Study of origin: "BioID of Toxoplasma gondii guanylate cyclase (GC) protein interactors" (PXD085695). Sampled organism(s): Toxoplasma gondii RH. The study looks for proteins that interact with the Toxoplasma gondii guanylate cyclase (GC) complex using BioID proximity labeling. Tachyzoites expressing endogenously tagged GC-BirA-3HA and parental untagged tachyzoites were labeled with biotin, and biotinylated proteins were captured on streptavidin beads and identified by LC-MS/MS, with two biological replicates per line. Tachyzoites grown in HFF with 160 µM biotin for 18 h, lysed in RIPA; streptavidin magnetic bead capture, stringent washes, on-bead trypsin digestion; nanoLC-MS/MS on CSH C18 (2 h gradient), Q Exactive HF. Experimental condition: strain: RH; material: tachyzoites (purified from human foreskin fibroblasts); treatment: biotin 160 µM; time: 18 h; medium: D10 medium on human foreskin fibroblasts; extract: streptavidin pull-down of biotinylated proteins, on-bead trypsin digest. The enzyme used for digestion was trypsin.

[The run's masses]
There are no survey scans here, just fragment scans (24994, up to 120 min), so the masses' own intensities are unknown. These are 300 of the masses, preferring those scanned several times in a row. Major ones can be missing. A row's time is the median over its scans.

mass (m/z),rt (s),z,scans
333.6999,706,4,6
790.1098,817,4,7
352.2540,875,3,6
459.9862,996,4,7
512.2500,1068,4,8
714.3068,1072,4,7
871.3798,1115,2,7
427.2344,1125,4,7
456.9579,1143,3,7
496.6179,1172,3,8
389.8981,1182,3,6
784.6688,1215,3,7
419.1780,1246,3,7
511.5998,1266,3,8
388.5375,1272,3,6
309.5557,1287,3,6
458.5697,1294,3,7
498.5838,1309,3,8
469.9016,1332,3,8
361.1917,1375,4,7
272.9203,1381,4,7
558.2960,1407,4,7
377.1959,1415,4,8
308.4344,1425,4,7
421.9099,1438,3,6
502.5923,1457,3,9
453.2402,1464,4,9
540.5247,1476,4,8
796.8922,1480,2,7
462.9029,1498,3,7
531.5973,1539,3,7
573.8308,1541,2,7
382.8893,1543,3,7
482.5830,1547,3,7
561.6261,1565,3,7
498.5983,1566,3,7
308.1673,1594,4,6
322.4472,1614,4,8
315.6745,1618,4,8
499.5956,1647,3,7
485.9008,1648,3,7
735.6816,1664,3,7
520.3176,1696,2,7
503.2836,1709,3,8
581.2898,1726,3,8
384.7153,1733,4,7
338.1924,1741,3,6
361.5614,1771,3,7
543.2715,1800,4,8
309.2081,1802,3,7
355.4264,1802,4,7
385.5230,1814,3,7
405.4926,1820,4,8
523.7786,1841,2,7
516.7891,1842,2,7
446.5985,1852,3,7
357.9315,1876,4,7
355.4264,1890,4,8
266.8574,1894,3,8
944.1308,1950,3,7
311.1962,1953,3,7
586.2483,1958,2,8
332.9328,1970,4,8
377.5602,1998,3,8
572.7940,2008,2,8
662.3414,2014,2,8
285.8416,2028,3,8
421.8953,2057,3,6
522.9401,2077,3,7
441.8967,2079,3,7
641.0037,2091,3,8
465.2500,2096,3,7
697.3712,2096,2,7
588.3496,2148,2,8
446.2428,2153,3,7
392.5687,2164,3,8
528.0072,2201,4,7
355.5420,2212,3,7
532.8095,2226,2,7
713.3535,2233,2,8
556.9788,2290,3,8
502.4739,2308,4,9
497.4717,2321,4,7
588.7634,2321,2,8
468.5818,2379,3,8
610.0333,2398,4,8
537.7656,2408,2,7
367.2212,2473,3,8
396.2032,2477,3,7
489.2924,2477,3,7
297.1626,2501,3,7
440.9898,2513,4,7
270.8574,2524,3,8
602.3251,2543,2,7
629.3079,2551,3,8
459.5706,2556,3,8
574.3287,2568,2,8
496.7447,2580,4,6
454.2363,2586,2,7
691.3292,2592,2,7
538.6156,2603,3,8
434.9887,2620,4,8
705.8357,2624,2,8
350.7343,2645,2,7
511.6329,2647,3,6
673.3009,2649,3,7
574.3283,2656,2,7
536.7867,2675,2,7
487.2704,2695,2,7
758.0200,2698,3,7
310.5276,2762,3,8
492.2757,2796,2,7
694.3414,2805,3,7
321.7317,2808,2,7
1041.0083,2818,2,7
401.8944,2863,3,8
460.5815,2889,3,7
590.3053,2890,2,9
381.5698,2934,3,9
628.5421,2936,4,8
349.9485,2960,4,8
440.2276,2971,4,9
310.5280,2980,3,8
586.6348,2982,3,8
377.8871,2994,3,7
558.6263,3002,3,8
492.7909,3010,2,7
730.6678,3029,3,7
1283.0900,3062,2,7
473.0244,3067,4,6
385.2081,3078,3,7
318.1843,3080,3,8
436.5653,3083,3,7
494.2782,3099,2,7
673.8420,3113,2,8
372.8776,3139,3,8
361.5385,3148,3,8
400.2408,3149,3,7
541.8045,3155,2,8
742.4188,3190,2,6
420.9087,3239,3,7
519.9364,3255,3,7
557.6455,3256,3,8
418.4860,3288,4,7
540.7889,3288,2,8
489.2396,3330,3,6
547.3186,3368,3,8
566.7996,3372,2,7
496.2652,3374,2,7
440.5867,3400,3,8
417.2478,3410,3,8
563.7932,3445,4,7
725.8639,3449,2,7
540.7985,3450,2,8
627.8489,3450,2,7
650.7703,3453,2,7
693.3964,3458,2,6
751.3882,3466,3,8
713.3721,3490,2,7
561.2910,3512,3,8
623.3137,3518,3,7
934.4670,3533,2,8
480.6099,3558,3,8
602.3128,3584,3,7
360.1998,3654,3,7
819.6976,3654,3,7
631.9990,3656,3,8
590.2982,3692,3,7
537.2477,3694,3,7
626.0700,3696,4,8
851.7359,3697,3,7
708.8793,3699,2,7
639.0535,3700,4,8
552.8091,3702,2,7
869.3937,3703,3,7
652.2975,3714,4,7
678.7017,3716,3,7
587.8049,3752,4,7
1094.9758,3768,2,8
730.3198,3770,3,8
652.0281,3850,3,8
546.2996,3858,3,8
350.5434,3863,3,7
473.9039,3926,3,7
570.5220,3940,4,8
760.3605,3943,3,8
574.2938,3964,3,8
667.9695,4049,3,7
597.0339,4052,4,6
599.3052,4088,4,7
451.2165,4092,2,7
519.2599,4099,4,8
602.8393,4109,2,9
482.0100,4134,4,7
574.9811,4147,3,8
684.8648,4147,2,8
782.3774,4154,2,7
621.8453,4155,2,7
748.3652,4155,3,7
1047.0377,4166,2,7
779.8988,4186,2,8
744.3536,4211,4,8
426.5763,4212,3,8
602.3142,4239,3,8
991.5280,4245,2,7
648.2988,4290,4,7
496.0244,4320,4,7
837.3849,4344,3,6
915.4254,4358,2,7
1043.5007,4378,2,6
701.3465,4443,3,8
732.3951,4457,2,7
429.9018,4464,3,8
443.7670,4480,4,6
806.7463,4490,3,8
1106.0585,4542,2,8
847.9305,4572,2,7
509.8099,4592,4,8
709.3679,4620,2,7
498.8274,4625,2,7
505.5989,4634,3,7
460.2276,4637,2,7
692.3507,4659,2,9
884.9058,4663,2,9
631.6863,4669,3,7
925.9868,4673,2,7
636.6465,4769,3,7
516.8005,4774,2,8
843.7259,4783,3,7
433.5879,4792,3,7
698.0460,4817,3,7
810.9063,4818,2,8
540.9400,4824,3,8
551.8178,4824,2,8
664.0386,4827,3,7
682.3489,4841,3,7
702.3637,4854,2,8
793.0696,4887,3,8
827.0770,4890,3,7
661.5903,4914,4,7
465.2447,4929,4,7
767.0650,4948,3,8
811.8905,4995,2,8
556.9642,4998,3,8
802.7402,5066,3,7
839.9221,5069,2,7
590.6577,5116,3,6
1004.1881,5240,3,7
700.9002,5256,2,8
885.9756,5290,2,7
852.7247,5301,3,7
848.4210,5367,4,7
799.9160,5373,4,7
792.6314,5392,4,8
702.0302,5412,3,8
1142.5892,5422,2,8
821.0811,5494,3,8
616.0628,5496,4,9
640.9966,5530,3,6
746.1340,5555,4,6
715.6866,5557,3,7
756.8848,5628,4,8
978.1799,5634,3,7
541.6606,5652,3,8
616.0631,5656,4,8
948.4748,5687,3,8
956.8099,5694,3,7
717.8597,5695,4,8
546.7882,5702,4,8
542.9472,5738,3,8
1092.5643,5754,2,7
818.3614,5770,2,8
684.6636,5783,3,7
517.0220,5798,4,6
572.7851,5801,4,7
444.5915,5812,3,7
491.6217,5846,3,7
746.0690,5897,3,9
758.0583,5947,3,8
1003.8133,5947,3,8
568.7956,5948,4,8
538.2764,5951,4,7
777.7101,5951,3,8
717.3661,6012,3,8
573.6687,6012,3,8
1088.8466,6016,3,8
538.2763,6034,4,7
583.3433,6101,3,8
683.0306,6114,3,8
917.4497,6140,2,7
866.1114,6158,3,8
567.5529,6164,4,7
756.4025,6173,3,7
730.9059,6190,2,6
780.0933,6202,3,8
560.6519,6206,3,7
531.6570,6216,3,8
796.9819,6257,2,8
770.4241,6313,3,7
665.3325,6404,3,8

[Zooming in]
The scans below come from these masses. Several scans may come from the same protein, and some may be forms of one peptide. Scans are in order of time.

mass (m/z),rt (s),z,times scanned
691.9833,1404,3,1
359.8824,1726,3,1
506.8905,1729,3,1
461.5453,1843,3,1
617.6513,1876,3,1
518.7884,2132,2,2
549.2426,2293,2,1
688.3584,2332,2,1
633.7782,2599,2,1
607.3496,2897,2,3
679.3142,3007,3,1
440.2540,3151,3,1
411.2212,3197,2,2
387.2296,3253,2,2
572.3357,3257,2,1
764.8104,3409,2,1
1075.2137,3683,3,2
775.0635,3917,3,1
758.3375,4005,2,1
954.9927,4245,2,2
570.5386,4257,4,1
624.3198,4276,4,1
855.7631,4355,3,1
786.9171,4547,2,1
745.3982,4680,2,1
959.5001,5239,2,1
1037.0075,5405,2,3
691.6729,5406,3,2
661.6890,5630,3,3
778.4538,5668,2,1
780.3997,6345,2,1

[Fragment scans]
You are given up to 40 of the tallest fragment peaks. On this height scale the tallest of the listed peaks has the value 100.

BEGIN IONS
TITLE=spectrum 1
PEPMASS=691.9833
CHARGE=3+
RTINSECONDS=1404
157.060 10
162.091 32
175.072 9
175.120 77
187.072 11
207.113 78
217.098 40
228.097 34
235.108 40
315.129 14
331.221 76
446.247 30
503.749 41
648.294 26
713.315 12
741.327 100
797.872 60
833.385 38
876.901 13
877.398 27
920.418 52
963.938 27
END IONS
Fragment assignments: 157.060: internal SS-H2O, 175.072: internal SS, 175.120: y1+, 187.072: internal GE, 207.113: a2+, 217.098: b2-H2O+, 235.108: b2+, 331.221: y2+, 446.247: y3+, 503.749: y8++, 741.327: y13++, 797.872: y14++, 833.385: y15++, 876.901: y16++, 877.398: y16++ M+1, 920.418: y17++, 963.938: y18++
Ranking:
1. FSSSALGESSDKTESDDRR [99%]
Source protein: DUF803 domain-containing protein (TGRH88_051870, A0A7J6JW52)

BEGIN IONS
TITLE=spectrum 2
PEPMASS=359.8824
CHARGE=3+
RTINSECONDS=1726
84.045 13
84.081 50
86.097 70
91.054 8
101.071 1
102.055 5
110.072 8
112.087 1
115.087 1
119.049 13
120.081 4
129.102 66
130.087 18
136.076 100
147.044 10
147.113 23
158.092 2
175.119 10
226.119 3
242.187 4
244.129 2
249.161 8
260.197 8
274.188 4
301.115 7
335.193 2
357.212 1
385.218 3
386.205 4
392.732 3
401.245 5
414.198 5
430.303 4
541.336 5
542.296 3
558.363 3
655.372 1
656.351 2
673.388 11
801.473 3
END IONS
Fragment assignments: 84.045: imm Q-NH3, 84.081: imm K-NH3, 86.097: imm L/I, 101.071: imm Q, 129.102: y1-H2O+, 130.087: y1-NH3+, 136.076: imm Y, 147.113: y1+, 242.187: y2-H2O+, 244.129: internal KD, 249.161: a2+, 260.197: y2+, 301.115: internal DQG, 357.212: internal LKD, 392.732: y7-NH3++, 401.245: y7++, 414.198: internal DQGL, 430.303: y4+, 541.336: y5-NH3+, 558.363: y5+, 655.372: y6-H2O+, 673.388: y6+
Ranking:
1. YLKDQGLIK [99%]
Source protein: 40S ribosomal protein S25 (TGVEG_231140, A0A125YRD7)

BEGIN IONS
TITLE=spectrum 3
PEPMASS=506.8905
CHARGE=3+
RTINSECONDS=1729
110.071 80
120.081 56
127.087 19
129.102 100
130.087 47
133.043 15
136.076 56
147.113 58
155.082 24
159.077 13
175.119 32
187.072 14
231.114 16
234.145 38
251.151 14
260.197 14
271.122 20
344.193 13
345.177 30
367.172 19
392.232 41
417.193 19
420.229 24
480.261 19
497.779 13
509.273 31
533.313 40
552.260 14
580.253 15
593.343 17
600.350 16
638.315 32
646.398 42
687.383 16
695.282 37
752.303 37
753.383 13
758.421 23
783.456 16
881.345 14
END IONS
Fragment assignments: 120.081: imm F, 129.102: y1-H2O+, 130.087: y1-NH3+, 136.076: imm Y, 147.113: y1+, 159.077: internal GE-CO, 187.072: internal GE, 234.145: y2+, 271.122: b2-NH3+, 344.193: y3-H2O+, 345.177: y3-NH3+, 417.193: b3+, 509.273: y4+, 552.260: a4+, 580.253: b4+, 638.315: y5+, 695.282: b5+, 752.303: b6+, 881.345: b7+
Ranking:
1. MREYDGEEFQSK [99%]
Source protein: EF hand domain-containing protein (TGVEG_280480, A0A125YVX3)
Probable co-eluting peptide: AGTHILC[+57.0215]IK (2+, m/z 506.78): 260.197: y2+, 367.172: b4+, 420.229: y3+, 480.261: b5+, 533.313: y4+, 593.343: b6+, 646.398: y5+, 783.456: y6+

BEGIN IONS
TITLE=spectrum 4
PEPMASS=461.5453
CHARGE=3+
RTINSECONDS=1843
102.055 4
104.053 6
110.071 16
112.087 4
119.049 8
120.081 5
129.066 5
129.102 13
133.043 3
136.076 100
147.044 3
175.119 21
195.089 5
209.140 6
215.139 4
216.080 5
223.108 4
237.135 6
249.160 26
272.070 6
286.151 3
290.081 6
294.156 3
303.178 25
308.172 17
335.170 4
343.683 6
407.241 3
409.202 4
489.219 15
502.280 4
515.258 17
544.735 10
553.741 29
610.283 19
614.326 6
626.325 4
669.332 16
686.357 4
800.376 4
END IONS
Fragment assignments: 102.055: imm E, 104.053: imm M, 112.087: imm R-NH3, 133.043: imm C(cam), 136.076: imm Y, 175.119: y1+, 249.160: a2+, 272.070: internal EC[+57.0215]-H2O, 286.151: y2-H2O+, 290.081: internal EC[+57.0215], 335.170: y5-NH3++, 343.683: y5++, 409.202: y6++, 489.219: y7++, 544.735: y8-H2O++, 553.741: y8++, 610.283: y9++, 669.332: y5-NH3+, 686.357: y5+, 800.376: y6-NH3+
Ranking:
1. YLEC[+57.0215]MPERER [99%]
Source protein: holo-[acyl-carrier-protein] synthase (BN1205_031430, B9PZJ0)

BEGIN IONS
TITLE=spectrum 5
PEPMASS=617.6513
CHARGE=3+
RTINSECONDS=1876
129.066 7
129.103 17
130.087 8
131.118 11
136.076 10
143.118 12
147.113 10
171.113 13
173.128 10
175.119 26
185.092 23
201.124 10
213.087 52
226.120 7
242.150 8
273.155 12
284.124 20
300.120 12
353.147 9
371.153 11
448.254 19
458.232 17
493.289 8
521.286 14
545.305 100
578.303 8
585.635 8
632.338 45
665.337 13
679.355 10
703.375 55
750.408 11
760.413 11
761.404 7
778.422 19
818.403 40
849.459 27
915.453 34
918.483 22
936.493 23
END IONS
Fragment assignments: 129.066: internal AG, 143.118: a2+, 171.113: b2+, 173.128: internal SL-CO, 175.119: y1+, 185.092: internal SP, 201.124: internal SL, 213.087: internal PD, 273.155: y5++, 284.124: internal PDA, 300.120: internal SPD, 448.254: y4+, 458.232: y9++, 493.289: a6+, 521.286: b6+, 545.305: y5+, 578.303: b7+, 632.338: y6+, 665.337: b8+, 703.375: y7+, 760.413: b9-H2O+, 778.422: b9+, 818.403: y8+, 849.459: b10+, 915.453: y9+, 918.483: b11-H2O+, 936.493: b11+
Ranking:
1. VAGGVHGSLASPDASPTATR [99%]
Source protein: DUF803 domain-containing protein (TGRH88_051870, A0A7J6JW52)

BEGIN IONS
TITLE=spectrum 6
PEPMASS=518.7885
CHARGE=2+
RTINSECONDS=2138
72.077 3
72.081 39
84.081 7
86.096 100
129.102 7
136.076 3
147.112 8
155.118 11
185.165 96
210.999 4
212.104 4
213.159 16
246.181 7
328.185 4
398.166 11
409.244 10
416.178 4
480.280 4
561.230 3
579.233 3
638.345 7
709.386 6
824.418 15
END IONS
Fragment assignments: 72.081: imm V, 84.081: imm K-NH3, 86.096: imm L/I, 129.102: y1-H2O+, 136.076: imm Y, 147.112: y1+, 185.165: a2+, 213.159: b2+, 246.181: y2+, 328.185: b3+, 409.244: y3+, 480.280: y4+, 638.345: y6+, 709.386: y7+, 824.418: y8+
Ranking:
1. LVDAGTAYVK [99%]
Source protein: 1-acyl-sn-glycerol-3-phosphate acyltransferase,putative (BN1205_090430, B9PPK8)

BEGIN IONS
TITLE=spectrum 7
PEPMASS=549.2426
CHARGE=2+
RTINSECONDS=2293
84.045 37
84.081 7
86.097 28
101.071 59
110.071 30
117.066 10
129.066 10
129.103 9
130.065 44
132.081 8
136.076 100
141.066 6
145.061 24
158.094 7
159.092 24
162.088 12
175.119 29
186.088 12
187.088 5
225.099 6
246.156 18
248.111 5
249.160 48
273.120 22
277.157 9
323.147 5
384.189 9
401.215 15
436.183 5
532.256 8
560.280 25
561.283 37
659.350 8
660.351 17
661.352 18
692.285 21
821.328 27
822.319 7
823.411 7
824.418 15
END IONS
Fragment assignments: 84.045: imm E-H2O, 86.097: imm L/I, 136.076: imm Y, 158.094: y1-NH3+, 175.119: y1+, 249.160: a2+, 277.157: b2+, 384.189: y3-NH3+, 401.215: y3+, 532.256: y4+, 692.285: y5+, 821.328: y6+
Ranking:
1. YLEC[+57.0215]MPER [99%]
Source protein: holo-[acyl-carrier-protein] synthase (BN1205_031430, B9PZJ0)

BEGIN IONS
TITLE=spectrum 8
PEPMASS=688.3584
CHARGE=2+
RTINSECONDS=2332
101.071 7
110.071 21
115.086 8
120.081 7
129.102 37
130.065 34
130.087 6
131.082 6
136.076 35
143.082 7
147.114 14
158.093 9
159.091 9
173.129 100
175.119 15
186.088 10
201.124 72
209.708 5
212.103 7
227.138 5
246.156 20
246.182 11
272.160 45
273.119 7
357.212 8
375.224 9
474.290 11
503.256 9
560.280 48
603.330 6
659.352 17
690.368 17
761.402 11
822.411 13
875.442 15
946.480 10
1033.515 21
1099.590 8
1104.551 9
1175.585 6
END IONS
Fragment assignments: 115.086: internal AA-CO, 129.102: y1-H2O+, 130.087: y1-NH3+, 143.082: internal AA, 147.114: y1+, 158.093: internal AN-CO, 173.129: a2+, 186.088: internal AN, 201.124: b2+, 246.182: y2+, 272.160: b3+, 273.119: internal SAN, 357.212: y3-H2O+, 375.224: y3+, 474.290: y4+, 603.330: y5+, 690.368: y6+, 761.402: y7+, 875.442: y8+, 946.480: y9+, 1033.515: y10+, 1104.551: y11+, 1175.585: y12+
Ranking:
1. SLAASANASEVEVK [99%]
Source protein: ATP-dependent RNA helicase (BN1205_097020, B9PIG8)

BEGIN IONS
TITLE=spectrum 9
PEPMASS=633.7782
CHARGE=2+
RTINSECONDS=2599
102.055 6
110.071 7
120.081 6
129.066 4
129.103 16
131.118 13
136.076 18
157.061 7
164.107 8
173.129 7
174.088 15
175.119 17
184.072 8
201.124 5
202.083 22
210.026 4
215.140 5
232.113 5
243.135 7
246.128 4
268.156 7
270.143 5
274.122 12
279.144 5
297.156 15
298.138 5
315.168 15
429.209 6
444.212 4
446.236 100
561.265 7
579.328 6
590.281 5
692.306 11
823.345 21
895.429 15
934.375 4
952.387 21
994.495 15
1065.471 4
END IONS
Fragment assignments: 102.055: imm E, 173.129: internal SI-CO, 174.088: a2+, 175.119: y1+, 184.072: b2-H2O+, 201.124: internal SI, 202.083: b2+, 215.140: internal IE-CO, 243.135: internal IE, 297.156: b3-H2O+, 298.138: b3-NH3+, 315.168: b3+, 429.209: y4-NH3+, 444.212: b4+, 446.236: y4+, 561.265: y5+, 692.306: y6+, 823.345: y7+, 934.375: y8-H2O+, 952.387: y8+, 1065.471: y9+
Ranking:
1. NSIEMMDPSSR [99%]
Source protein: RNA recognition motif-containing protein (BN1205_006980, B6KTZ8)

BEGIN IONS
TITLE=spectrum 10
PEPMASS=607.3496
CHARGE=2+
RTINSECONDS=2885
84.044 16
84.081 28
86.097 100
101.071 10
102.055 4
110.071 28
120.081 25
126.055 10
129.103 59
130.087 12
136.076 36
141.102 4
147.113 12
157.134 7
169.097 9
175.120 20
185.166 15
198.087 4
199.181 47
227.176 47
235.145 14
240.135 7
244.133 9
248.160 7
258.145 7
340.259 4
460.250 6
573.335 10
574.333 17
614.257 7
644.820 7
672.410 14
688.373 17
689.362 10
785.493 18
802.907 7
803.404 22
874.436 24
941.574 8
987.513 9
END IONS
Fragment assignments: 86.097: imm L/I, 175.120: y1+, 240.135: internal TGV-H2O, 258.145: internal TGV, 460.250: y4+, 573.335: y5+, 672.410: y6+, 785.493: y7+, 941.574: y9+
Ranking:
1. NGTGVIVISPTR [99%]
Source protein: ATP-dependent RNA helicase (BN1205_097020, B9PIG8)

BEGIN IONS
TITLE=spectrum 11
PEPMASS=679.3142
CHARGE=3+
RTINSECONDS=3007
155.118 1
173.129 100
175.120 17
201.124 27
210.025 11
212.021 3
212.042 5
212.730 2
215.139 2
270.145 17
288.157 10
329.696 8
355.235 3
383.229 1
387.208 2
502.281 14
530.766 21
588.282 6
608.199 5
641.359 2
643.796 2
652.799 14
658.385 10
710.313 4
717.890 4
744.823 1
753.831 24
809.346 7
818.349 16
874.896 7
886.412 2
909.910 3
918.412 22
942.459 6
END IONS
Fragment assignments: 173.129: a2+, 175.120: y1+, 201.124: b2+, 270.145: b3-H2O+, 288.157: b3+, 329.696: y5++, 383.229: b4-H2O+, 387.208: y6++, 502.281: y4+, 530.766: y9++, 588.282: y10++, 641.359: y5-NH3+, 643.796: y11-H2O++, 652.799: y11++, 658.385: y5+, 710.313: y12++, 744.823: y13-H2O++, 753.831: y13++, 809.346: y14-H2O++, 818.349: y14++, 874.896: y15++, 909.910: y16-NH3++, 918.412: y16++, 942.459: y8-NH3+
Ranking:
1. SLSLESDEDTGEDRPMVR [99%]
Source protein: holo-[acyl-carrier-protein] synthase (BN1205_031430, B9PZJ0)

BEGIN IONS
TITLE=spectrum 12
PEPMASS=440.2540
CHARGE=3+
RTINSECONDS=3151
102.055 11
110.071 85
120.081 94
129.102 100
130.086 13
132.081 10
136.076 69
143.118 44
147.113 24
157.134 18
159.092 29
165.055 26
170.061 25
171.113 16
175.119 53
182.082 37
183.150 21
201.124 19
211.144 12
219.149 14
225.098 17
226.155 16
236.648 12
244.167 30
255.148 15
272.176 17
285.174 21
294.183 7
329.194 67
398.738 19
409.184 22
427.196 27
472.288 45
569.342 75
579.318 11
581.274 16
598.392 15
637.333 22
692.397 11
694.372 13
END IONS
Fragment assignments: 110.071: imm H, 175.119: y1+, 225.098: b2+, 236.648: y4++, 285.174: y5++, 409.184: b4-H2O+, 427.196: b4+, 472.288: y4+, 569.342: y5+, 637.333: b6+
Ranking:
1. HSTTPLLPPLSR [99%]
Source protein: Sap18 (Sin3 associated polypeptide p18),putative (BN1205_048010, V4ZG90)

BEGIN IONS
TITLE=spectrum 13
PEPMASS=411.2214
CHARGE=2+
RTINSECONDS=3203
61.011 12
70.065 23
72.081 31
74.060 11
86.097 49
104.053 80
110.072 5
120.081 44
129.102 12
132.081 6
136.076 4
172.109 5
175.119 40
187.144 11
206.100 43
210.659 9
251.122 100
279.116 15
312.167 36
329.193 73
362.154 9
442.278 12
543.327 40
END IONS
Fragment assignments: 70.065: imm P, 74.060: imm T, 86.097: imm L/I, 104.053: imm M, 120.081: imm F, 175.119: y1+, 251.122: a2+, 279.116: b2+, 312.167: y3-NH3+, 329.193: y3+, 362.154: b3-H2O+, 442.278: y4+, 543.327: y5+
Ranking:
1. MFTIPGR [99%]
Source protein: Eukaryotic translation initiation factor 3 subunit 7 (TGVEG_317720B, V4YY60)

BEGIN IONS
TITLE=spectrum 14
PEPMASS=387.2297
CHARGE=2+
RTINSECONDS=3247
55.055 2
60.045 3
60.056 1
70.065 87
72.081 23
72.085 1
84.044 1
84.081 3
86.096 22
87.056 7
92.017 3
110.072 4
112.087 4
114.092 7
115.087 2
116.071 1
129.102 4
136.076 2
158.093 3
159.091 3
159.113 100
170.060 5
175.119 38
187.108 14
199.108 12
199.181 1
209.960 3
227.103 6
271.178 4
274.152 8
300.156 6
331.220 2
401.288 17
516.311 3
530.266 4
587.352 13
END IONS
Fragment assignments: 60.045: a1+, 72.081: imm V, 86.096: imm L/I, 112.087: imm R-NH3, 158.093: y1-NH3+, 159.113: a2+, 175.119: y1+, 187.108: b2+, 271.178: y2-NH3+, 300.156: internal ADL, 401.288: y3+, 516.311: y4+, 587.352: y5+
Ranking:
1. SVADLLR [98%]
Source protein: holo-[acyl-carrier-protein] synthase (BN1205_031430, B9PZJ0)

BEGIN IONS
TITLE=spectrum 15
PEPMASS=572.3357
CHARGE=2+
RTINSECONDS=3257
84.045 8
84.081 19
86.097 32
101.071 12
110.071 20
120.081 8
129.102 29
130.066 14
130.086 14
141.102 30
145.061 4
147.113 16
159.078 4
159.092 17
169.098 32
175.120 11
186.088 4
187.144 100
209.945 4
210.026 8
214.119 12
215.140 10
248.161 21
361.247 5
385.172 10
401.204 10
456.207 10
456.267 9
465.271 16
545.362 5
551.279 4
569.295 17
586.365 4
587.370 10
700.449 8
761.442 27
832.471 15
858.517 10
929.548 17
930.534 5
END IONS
Fragment assignments: 84.081: imm K-NH3, 86.097: imm L/I, 129.102: y1-H2O+, 130.086: y1-NH3+, 141.102: internal PA-CO, 147.113: y1+, 169.098: internal PA, 187.144: a2+, 215.140: b2+, 248.161: y2+, 361.247: y3+, 385.172: internal PATD, 401.204: internal TDAL, 456.207: internal PATDA, 456.267: y9-H2O++, 465.271: y9++, 545.362: y5+, 569.295: internal PATDAL, 761.442: y7+
Ranking:
1. TLPATDALITK [99%]
Source protein: holo-[acyl-carrier-protein] synthase (BN1205_031430, B9PZJ0)

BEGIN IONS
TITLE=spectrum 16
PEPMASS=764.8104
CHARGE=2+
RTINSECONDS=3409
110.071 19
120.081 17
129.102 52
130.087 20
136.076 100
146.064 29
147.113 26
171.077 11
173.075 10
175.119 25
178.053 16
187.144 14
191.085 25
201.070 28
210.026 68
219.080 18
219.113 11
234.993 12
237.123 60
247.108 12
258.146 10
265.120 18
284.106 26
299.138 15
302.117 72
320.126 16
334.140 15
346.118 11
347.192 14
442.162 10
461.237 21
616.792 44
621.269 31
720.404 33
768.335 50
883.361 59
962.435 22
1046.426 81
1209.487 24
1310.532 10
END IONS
Fragment assignments: 120.081: imm F, 129.102: y1-H2O+, 130.087: y1-NH3+, 136.076: imm Y, 147.113: y1+, 191.085: a2+, 201.070: b2-H2O+, 219.080: b2+, 237.123: internal TY-CO, 247.108: internal TY-H2O, 258.146: y2-H2O+, 265.120: internal TY, 302.117: b3-H2O+, 320.126: b3+, 346.118: internal C[+57.0215]NA, 347.192: y3+, 442.162: internal YYD, 461.237: y4+, 621.269: y5+, 768.335: y6+, 883.361: y7+, 1046.426: y8+, 1209.487: y9+, 1310.532: y10+
Ranking:
1. MSTYYDFC[+57.0215]NAEK [99%]
Source protein: ATP-dependent RNA helicase (BN1205_097020, B9PIG8)

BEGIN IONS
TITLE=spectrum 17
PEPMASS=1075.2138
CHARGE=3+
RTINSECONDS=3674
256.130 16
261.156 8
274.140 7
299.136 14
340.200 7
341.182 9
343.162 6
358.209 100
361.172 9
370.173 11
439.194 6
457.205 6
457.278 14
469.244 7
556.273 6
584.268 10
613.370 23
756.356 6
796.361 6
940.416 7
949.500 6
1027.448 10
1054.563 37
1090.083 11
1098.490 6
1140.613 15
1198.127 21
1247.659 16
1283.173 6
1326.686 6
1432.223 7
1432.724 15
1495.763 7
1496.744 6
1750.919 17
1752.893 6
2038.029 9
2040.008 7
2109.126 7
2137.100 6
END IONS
Fragment assignments: 256.130: b3-H2O+, 261.156: y2+, 274.140: b3+, 299.136: internal SPN, 340.200: y3-H2O+, 341.182: y3-NH3+, 343.162: b4-H2O+, 358.209: y3+, 361.172: b4+, 370.173: internal PNSA, 457.278: y4+, 469.244: internal PNSAV, 584.268: internal PNSAVD, 613.370: y6+, 949.500: y20++, 1054.563: y22++, 1090.083: y23++, 1140.613: y24++, 1198.127: y25++, 1247.659: y26++, 1283.173: y27++, 1326.686: y28++, 1432.223: y30++, 1432.724: y30++ M+1, 1752.893: y18-NH3+
Ranking:
1. SSVSPNSAVDTAPLAGSSQGSRPATAVDGVVPNK [90%]
Source protein: Major facilitator superfamily domain-containing protein (BN1205_011117, V4Z712)

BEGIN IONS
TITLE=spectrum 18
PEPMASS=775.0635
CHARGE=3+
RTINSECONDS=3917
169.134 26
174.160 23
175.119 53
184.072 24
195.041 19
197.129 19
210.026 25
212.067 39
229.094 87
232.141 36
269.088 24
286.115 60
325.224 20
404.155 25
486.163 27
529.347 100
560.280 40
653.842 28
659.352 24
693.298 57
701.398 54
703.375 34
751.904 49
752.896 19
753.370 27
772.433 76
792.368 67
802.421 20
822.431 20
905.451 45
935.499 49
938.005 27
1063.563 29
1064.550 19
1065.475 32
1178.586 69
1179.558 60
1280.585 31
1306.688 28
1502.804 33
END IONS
Fragment assignments: 169.134: internal PV-CO, 175.119: y1+, 197.129: internal PV, 212.067: b2-NH3+, 229.094: b2+, 269.088: b3-NH3+, 286.115: b3+, 325.224: internal PVK, 529.347: y5+, 653.842: y12++, 701.398: y7+, 703.375: y13++, 751.904: y14++, 772.433: y8+, 802.421: y15++, 935.499: y9+, 938.005: y18++, 1063.563: y10+, 1178.586: y11+, 1306.688: y12+, 1502.804: y14+
Ranking:
1. NNGYAISTPVKDQYAGDGIAIR [99%]
Source protein: 2-oxoisovalerate dehydrogenase subunit alpha (TGVEG_239490, A0A125YLZ8)

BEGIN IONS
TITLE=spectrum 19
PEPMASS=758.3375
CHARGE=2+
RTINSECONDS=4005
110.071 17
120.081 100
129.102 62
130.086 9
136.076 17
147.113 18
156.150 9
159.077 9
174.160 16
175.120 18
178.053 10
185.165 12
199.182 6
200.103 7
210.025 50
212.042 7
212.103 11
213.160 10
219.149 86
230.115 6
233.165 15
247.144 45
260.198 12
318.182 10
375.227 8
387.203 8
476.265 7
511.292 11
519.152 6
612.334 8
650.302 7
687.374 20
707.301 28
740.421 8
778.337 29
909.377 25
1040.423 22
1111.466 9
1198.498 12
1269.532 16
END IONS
Fragment assignments: 120.081: imm F, 129.102: y1-H2O+, 130.086: y1-NH3+, 147.113: y1+, 159.077: internal AS, 212.103: internal ASA-H2O, 219.149: a2+, 230.115: internal ASA, 247.144: b2+, 260.198: y2+, 318.182: b3+, 375.227: y3+, 387.203: b4-H2O+, 707.301: y6+, 778.337: y7+, 909.377: y8+, 1040.423: y9+, 1111.466: y10+, 1198.498: y11+, 1269.532: y12+
Ranking:
1. FVASAMMAGC[+57.0215]DDLK [99%]
Source protein: Eukaryotic translation initiation factor 3 subunit 7 (TGVEG_317720B, V4YY60)

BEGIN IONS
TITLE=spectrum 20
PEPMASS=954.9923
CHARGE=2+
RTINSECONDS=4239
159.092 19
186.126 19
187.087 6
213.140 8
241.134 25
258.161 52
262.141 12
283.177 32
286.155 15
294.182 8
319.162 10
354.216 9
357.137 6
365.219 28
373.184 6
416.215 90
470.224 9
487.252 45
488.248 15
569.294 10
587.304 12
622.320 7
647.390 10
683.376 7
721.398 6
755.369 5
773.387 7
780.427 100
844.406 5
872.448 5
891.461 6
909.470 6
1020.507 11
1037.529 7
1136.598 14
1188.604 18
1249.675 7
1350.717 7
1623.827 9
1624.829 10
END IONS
Fragment assignments: 159.092: imm W, 186.126: internal GK, 258.161: a2+, 262.141: y2+, 283.177: internal PGK, 286.155: b2+, 294.182: internal PPV, 319.162: y3+, 354.216: internal APGK, 365.219: internal PPVA, 373.184: b3+, 416.215: y4+, 470.224: y5-NH3+, 487.252: y5+, 569.294: y6-NH3+, 683.376: y7+, 755.369: b7-H2O+, 773.387: b7+, 780.427: y8+, 872.448: b8+, 891.461: y9-H2O+, 909.470: y9+, 1020.507: y10-NH3+, 1037.529: y10+, 1136.598: y11+, 1249.675: y12+, 1350.717: y13+, 1623.827: y16+, 1624.829: y16+ M+1
Ranking:
1. WVSGETLVQEPPVAPGKD [99%]
Source protein: holo-[acyl-carrier-protein] synthase (BN1205_031430, B9PZJ0)

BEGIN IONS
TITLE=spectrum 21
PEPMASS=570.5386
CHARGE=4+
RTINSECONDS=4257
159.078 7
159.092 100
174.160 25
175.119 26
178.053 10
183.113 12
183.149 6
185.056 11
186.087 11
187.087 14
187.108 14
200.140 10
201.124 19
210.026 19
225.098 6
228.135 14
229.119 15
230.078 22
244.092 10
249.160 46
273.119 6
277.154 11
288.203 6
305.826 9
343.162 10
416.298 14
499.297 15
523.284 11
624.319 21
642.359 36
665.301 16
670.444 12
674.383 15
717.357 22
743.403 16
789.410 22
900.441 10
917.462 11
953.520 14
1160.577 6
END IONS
Fragment assignments: 159.092: imm W, 200.140: y3-NH3++, 201.124: internal LD-CO, 228.135: internal NL, 229.119: internal LD, 230.078: internal DN, 244.092: internal QD, 249.160: a2+, 277.154: b2+, 343.162: internal LDN, 416.298: y3+, 523.284: y8++, 624.319: y10++, 674.383: y5+, 717.357: y11++, 789.410: y6+, 900.441: y7-NH3+, 917.462: y7+, 1160.577: y9+
Ranking:
1. YLDNLNLWSDKQDEELRK [99%]
Source protein: 2-oxoisovalerate dehydrogenase subunit alpha (TGVEG_239490, A0A125YLZ8)

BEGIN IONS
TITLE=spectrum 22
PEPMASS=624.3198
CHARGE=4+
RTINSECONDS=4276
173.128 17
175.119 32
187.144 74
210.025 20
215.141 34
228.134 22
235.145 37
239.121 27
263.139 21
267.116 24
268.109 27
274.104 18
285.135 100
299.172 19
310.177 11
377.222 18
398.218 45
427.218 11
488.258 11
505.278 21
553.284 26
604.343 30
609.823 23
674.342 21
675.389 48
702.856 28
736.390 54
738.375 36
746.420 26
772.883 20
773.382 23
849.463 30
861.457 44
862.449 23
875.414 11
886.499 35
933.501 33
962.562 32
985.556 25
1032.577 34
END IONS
Fragment assignments: 274.104: internal SAD, 299.172: internal AVQ, 377.222: y3+, 488.258: y4-NH3+, 505.278: y4+, 553.284: b9++, 604.343: y5+, 609.823: b10++, 674.342: b11++, 675.389: y6+, 702.856: b12++, 738.375: b13++, 746.420: y7+, 772.883: b14-H2O++, 773.382: b14-NH3++, 861.457: y8+, 875.414: y17++
Ranking:
1. HKREPPLC[+57.0215]SLEGASADAAVQMVK [99%]
Source protein: Putative transmembrane protein (BN1205_067760, B9PMS1)

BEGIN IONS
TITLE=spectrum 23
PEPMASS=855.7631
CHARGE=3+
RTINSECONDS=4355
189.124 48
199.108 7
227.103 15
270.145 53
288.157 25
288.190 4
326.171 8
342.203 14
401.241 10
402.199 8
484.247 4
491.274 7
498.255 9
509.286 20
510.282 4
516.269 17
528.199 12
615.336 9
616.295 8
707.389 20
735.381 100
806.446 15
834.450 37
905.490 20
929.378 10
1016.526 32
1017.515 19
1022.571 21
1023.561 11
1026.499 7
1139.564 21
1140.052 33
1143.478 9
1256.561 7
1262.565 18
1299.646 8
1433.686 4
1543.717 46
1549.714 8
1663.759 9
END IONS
Fragment assignments: 189.124: y2+, 199.108: internal EP-CO, 227.103: internal EP, 270.145: b3-H2O+, 288.157: b3+, 288.190: y3+, 326.171: internal PEV, 342.203: internal LLD, 401.241: b4+, 402.199: internal SGKE, 498.255: b5-H2O+, 509.286: internal PRAPS, 516.269: b5+, 615.336: b6+, 1016.526: b10+, 1022.571: y10+, 1026.499: b20++, 1139.564: b22++, 1299.646: b13+, 1543.717: b15+
Ranking:
1. SSLLDVSGKEPADEDPRAPSPEVAV [90%]
Source protein: Major facilitator superfamily domain-containing protein (BN1205_011117, V4Z712)

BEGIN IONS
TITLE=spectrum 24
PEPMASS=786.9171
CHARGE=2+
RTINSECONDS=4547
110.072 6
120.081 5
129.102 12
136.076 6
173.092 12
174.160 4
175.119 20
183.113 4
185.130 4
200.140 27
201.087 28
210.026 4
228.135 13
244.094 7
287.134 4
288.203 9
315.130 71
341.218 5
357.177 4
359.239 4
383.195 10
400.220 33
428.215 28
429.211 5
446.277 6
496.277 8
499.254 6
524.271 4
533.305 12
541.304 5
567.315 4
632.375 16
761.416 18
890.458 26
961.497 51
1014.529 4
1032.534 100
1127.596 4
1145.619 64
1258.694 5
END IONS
Fragment assignments: 173.092: a2+, 175.119: y1+, 185.130: internal IA, 200.140: internal NI-CO, 201.087: b2+, 228.135: internal NI, 244.094: internal EN, 287.134: a3+, 288.203: y2+, 315.130: b3+, 341.218: internal NII, 357.177: internal ENI, 359.239: y3+, 400.220: a4+, 428.215: b4+, 446.277: y4+, 524.271: b5-NH3+, 533.305: y5+, 541.304: b5+, 632.375: y6+, 761.416: y7+, 890.458: y8+, 961.497: y9+, 1014.529: y10-H2O+, 1032.534: y10+, 1145.619: y11+, 1258.694: y12+
Ranking:
1. AENIIAAEEVSSALR [99%]
Source protein: holo-[acyl-carrier-protein] synthase (BN1205_031430, B9PZJ0)

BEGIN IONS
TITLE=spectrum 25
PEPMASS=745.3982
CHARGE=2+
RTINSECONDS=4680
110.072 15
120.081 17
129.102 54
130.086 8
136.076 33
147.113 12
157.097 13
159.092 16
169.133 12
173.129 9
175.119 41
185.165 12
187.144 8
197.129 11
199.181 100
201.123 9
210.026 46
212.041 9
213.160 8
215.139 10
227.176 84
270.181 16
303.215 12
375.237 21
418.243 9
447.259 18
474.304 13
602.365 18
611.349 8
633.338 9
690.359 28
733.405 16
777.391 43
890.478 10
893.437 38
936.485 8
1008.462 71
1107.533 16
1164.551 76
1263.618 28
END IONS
Fragment assignments: 129.102: internal VG-CO, 157.097: internal VG, 173.129: internal VT-CO, 175.119: y1+, 185.165: internal LV-CO, 199.181: a2+, 201.123: internal VT, 213.160: internal LV, 227.176: b2+, 270.181: internal LVG, 375.237: y3+, 474.304: y4+, 602.365: y5+, 733.405: y6+, 893.437: y7+, 1008.462: y8+, 1107.533: y9+, 1164.551: y10+, 1263.618: y11+
Ranking:
1. LLVGVDC[+57.0215]MQVTVR [99%]
Source protein: holo-[acyl-carrier-protein] synthase (BN1205_031430, B9PZJ0)

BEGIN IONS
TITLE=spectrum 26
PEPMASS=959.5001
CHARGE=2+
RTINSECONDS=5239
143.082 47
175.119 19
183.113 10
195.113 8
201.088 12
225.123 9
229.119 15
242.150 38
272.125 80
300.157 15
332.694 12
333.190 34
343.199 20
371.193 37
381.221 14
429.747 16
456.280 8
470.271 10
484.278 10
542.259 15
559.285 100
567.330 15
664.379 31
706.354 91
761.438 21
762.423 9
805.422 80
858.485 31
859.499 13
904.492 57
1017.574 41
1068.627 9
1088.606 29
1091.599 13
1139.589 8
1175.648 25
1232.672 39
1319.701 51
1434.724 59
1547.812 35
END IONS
Fragment assignments: 143.082: b2+, 175.119: y1+, 201.088: internal AE, 229.119: internal EV, 272.125: b3+, 300.157: internal AEV, 333.190: y3+, 343.199: a4+, 371.193: b4+, 456.280: a5+, 484.278: b5+, 542.259: y5-NH3+, 559.285: y5+, 706.354: y6+, 805.422: y7+, 904.492: y8+, 1017.574: y9+, 1088.606: y10+, 1175.648: y11+, 1232.672: y12+, 1319.701: y13+, 1434.724: y14+, 1547.812: y15+
Ranking:
1. AAEVLDSGSALVVFPEGTR [99%]
Source protein: 1-acyl-sn-glycerol-3-phosphate acyltransferase,putative (BN1205_090430, B9PPK8)

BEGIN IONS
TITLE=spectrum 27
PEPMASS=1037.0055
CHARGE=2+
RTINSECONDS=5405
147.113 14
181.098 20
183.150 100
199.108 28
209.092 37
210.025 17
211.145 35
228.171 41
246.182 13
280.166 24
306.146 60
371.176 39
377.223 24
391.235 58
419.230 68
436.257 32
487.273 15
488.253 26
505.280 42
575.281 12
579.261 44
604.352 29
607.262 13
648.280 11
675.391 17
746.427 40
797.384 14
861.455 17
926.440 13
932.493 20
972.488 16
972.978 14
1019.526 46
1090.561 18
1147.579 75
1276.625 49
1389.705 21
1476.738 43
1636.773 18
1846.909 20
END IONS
Against scan 22, this peptide measures about 421.25 Da lighter. Shared peaks include that scan's y3+, y4+, y5+, y6+, y7+ and y8+.
Fragment assignments: 147.113: y1+, 183.150: internal PL-CO, 199.108: a2+, 209.092: b2-H2O+, 211.145: internal PL, 228.171: y2-H2O+, 246.182: y2+, 306.146: b3-H2O+, 371.176: internal PLC[+57.0215], 377.223: y3+, 419.230: b4-H2O+, 487.273: y4-H2O+, 488.253: y4-NH3+, 505.280: y4+, 579.261: b5-H2O+, 604.352: y5+, 675.391: y6+, 746.427: y7+, 797.384: b7+, 861.455: y8+, 926.440: b8+, 932.493: y9+, 972.488: y19++, 1019.526: y10+, 1090.561: y11+, 1147.579: y12+, 1276.625: y13+, 1389.705: y14+, 1476.738: y15+, 1636.773: y16+, 1846.909: y18+
Ranking:
1. EPPLC[+57.0215]SLEGASADAAVQMVK [99%]
Source protein: Putative transmembrane protein (BN1205_067760, B9PMS1)

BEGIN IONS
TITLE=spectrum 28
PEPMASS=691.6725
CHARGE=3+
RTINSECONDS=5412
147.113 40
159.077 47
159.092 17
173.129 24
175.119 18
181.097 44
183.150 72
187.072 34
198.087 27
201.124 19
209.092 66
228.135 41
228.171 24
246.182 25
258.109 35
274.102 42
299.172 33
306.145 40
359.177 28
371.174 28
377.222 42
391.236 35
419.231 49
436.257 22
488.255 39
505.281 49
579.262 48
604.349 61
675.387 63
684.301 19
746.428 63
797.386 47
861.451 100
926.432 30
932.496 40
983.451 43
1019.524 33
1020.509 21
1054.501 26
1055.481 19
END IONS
Same neutral mass as scan 27, in a different charge state and at about the same time. The peaks in common include scan 27's y3+, y4+, y5+, y6+, y7+, y8+, y9+ and y10+.
Fragment assignments: 147.113: y1+, 159.077: internal AS, 173.129: internal SL-CO, 187.072: internal EG, 201.124: internal SL, 209.092: b2-H2O+, 228.135: internal VQ, 228.171: y2-H2O+, 246.182: y2+, 258.109: internal EGA, 274.102: internal SAD, 299.172: internal AVQ, 306.145: b3-H2O+, 359.177: internal VQM, 371.174: internal PLC[+57.0215], 377.222: y3+, 419.231: b4-H2O+, 488.255: y4-NH3+, 505.281: y4+, 579.262: b5-H2O+, 604.349: y5+, 675.387: y6+, 684.301: b6+, 746.428: y7+, 797.386: b7+, 861.451: y8+, 926.432: b8+, 932.496: y9+, 983.451: b9+, 1019.524: y10+
Ranking:
1. EPPLC[+57.0215]SLEGASADAAVQMVK [99%]
Source protein: Putative transmembrane protein (BN1205_067760, B9PMS1)

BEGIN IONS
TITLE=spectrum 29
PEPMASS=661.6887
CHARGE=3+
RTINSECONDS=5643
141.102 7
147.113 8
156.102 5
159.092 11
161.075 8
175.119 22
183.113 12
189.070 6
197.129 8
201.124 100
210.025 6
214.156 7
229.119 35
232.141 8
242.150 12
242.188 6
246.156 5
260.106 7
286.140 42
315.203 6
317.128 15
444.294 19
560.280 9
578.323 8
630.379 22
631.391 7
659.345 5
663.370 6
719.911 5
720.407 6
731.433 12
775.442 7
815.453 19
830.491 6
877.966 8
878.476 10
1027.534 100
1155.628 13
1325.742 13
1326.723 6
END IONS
Fragment assignments: 159.092: imm W, 161.075: internal GM-CO, 175.119: y1+, 189.070: internal GM, 201.124: a2+, 214.156: internal QI-CO, 229.119: b2+, 242.150: internal QI, 242.188: internal LK, 260.106: internal MQ, 286.140: b3+, 317.128: internal GMQ, 444.294: y4+, 578.323: y10++, 630.379: y5+, 663.370: y12++, 719.911: y13++, 720.407: y13++ M+1, 815.453: y7+, 877.966: y16++, 878.476: y16++ M+1, 1027.534: y9+, 1155.628: y10+, 1325.742: y12+
Ranking:
1. DLGMQIGLKPDNAWGIVR [99%]
Source protein: Eukaryotic translation initiation factor 3 subunit 7 (TGVEG_317720B, V4YY60)

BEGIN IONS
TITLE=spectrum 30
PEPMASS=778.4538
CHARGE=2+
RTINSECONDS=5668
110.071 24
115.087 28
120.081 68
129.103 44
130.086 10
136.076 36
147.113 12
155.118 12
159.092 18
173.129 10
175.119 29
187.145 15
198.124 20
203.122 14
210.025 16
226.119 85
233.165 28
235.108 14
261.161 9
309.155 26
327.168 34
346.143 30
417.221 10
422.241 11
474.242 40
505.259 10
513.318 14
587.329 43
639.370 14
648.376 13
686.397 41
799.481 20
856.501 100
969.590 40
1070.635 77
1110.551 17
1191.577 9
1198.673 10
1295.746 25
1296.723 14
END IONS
Fragment assignments: 120.081: imm F, 175.119: y1+, 198.124: internal PQ-CO, 226.119: internal PQ, 233.165: a2+, 261.161: b2+, 309.155: internal PQT-H2O, 327.168: internal PQT, 417.221: y4+, 474.242: y5+, 639.370: y13-H2O++, 648.376: y13++, 686.397: y7+, 799.481: y8+, 856.501: y9+, 1070.635: y11+, 1295.746: y13+
Ranking:
1. FLPQTLGLVIGGANR [99%]
Source protein: ATP-dependent RNA helicase (BN1205_097020, B9PIG8)

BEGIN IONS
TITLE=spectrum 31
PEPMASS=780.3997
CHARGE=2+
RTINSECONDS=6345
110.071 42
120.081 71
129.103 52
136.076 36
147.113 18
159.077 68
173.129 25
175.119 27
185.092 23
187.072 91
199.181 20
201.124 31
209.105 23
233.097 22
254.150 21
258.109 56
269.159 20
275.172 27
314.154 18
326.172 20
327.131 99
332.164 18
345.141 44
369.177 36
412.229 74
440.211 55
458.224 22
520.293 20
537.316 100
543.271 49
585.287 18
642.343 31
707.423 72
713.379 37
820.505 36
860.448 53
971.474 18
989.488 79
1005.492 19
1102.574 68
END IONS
Fragment assignments: 110.071: imm H, 120.081: imm F, 129.103: y1-H2O+, 147.113: y1+, 159.077: a2+, 173.129: internal SL-CO, 187.072: b2+, 201.124: internal SL, 209.105: internal HA, 258.109: b3+, 275.172: y3+, 327.131: b4-H2O+, 345.141: b4+, 412.229: y4+, 440.211: b5-H2O+, 458.224: b5+, 543.271: y5+, 642.343: y6+, 713.379: y7+, 860.448: y8+, 971.474: y9-H2O+, 989.488: y9+, 1102.574: y10+
Ranking:
1. DAASLIEFAVMHAGK [99%]
Source protein: protein disulfide-isomerase (TGVEG_249270, A0A125YVQ8)

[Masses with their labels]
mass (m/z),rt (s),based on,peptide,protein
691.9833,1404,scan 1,FSSSALGESSDKTESDDRR,DUF803 domain-containing protein (A0A7J6JW52)
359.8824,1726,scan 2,YLKDQGLIK,40S ribosomal protein S25 (A0A125YRD7)
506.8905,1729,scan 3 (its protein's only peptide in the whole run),MREYDGEEFQSK,EF hand domain-containing protein (A0A125YVX3) (rests on one peptide)
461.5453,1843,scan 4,YLEC[+57.0215]MPERER,holo-[acyl-carrier-protein] synthase (B9PZJ0)
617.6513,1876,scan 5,VAGGVHGSLASPDASPTATR,DUF803 domain-containing protein (A0A7J6JW52)
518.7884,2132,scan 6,LVDAGTAYVK,"1-acyl-sn-glycerol-3-phosphate acyltransferase,putative (B9PPK8)"
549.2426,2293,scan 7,YLEC[+57.0215]MPER,holo-[acyl-carrier-protein] synthase (B9PZJ0)
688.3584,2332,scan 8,SLAASANASEVEVK,ATP-dependent RNA helicase (B9PIG8)
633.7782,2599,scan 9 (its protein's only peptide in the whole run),NSIEMMDPSSR,RNA recognition motif-containing protein (B6KTZ8) (rests on one peptide)
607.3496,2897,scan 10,NGTGVIVISPTR,ATP-dependent RNA helicase (B9PIG8)
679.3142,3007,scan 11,SLSLESDEDTGEDRPMVR,holo-[acyl-carrier-protein] synthase (B9PZJ0)
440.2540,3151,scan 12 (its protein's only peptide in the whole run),HSTTPLLPPLSR,"Sap18 (Sin3 associated polypeptide p18),putative (V4ZG90) (rests on one peptide)"
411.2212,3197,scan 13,MFTIPGR,Eukaryotic translation initiation factor 3 subunit 7 (V4YY60)
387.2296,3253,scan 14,SVADLLR,holo-[acyl-carrier-protein] synthase (B9PZJ0)
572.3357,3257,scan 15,TLPATDALITK,holo-[acyl-carrier-protein] synthase (B9PZJ0)
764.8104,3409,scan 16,MSTYYDFC[+57.0215]NAEK,ATP-dependent RNA helicase (B9PIG8)
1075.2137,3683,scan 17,SSVSPNSAVDTAPLAGSSQGSRPATAVDGVVPNK,Major facilitator superfamily domain-containing protein (V4Z712)
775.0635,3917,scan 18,NNGYAISTPVKDQYAGDGIAIR,2-oxoisovalerate dehydrogenase subunit alpha (A0A125YLZ8)
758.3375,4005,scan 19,FVASAMMAGC[+57.0215]DDLK,Eukaryotic translation initiation factor 3 subunit 7 (V4YY60)
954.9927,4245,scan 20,WVSGETLVQEPPVAPGKD,holo-[acyl-carrier-protein] synthase (B9PZJ0)
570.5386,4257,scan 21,YLDNLNLWSDKQDEELRK,2-oxoisovalerate dehydrogenase subunit alpha (A0A125YLZ8)
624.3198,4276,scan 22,HKREPPLC[+57.0215]SLEGASADAAVQMVK,Putative transmembrane protein (B9PMS1)
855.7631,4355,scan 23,SSLLDVSGKEPADEDPRAPSPEVAV,Major facilitator superfamily domain-containing protein (V4Z712)
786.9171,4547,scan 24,AENIIAAEEVSSALR,holo-[acyl-carrier-protein] synthase (B9PZJ0)
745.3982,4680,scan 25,LLVGVDC[+57.0215]MQVTVR,holo-[acyl-carrier-protein] synthase (B9PZJ0)
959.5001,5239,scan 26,AAEVLDSGSALVVFPEGTR,"1-acyl-sn-glycerol-3-phosphate acyltransferase,putative (B9PPK8)"
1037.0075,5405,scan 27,EPPLC[+57.0215]SLEGASADAAVQMVK,Putative transmembrane protein (B9PMS1)
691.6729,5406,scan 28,EPPLC[+57.0215]SLEGASADAAVQMVK,Putative transmembrane protein (B9PMS1)
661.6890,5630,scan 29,DLGMQIGLKPDNAWGIVR,Eukaryotic translation initiation factor 3 subunit 7 (V4YY60)
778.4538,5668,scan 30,FLPQTLGLVIGGANR,ATP-dependent RNA helicase (B9PIG8)
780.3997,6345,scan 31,DAASLIEFAVMHAGK,protein disulfide-isomerase (A0A125YVQ8)

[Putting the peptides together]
- Scans 1 and 5: 2 peptides of DUF803 domain-containing protein (TGRH88_051870, A0A7J6JW52). These scans cover residues 697-715 and 777-796 of its 814 residues.
- Scans 4, 7, 11, 14, 15, 20, 24 and 25: 8 peptides of holo-[acyl-carrier-protein] synthase (BN1205_031430, B9PZJ0). These scans cover residues 23-48, 163-175, 181-187, 306-323, 363-372 and 420-437 of its 437 residues.
- Scans 6 and 26: 2 peptides of 1-acyl-sn-glycerol-3-phosphate acyltransferase,putative (BN1205_090430, B9PPK8). These scans cover residues 159-177 and 220-229 of its 281 residues.
- Scans 8, 10, 16 and 30: 4 peptides of ATP-dependent RNA helicase (BN1205_097020, B9PIG8). These scans cover residues 8-21, 156-167, 183-197 and 368-379 of its 569 residues.
- Scans 13, 19 and 29: 3 peptides of Eukaryotic translation initiation factor 3 subunit 7 (TGVEG_317720B, V4YY60). These scans cover residues 59-65, 171-184 and 211-228 of its 288 residues.
- Scans 17 and 23: 2 peptides of Major facilitator superfamily domain-containing protein (BN1205_011117, V4Z712). These scans cover residues 23-56 and 564-588 of its 588 residues.
- Scans 18 and 21: 2 peptides of 2-oxoisovalerate dehydrogenase subunit alpha (TGVEG_239490, A0A125YLZ8). These scans cover residues 388-409 and 490-507 of its 571 residues.
- Scans 22, 27 and 28: 2 peptides of Putative transmembrane protein (BN1205_067760, B9PMS1). These scans cover residues 273-295 of its 297 residues.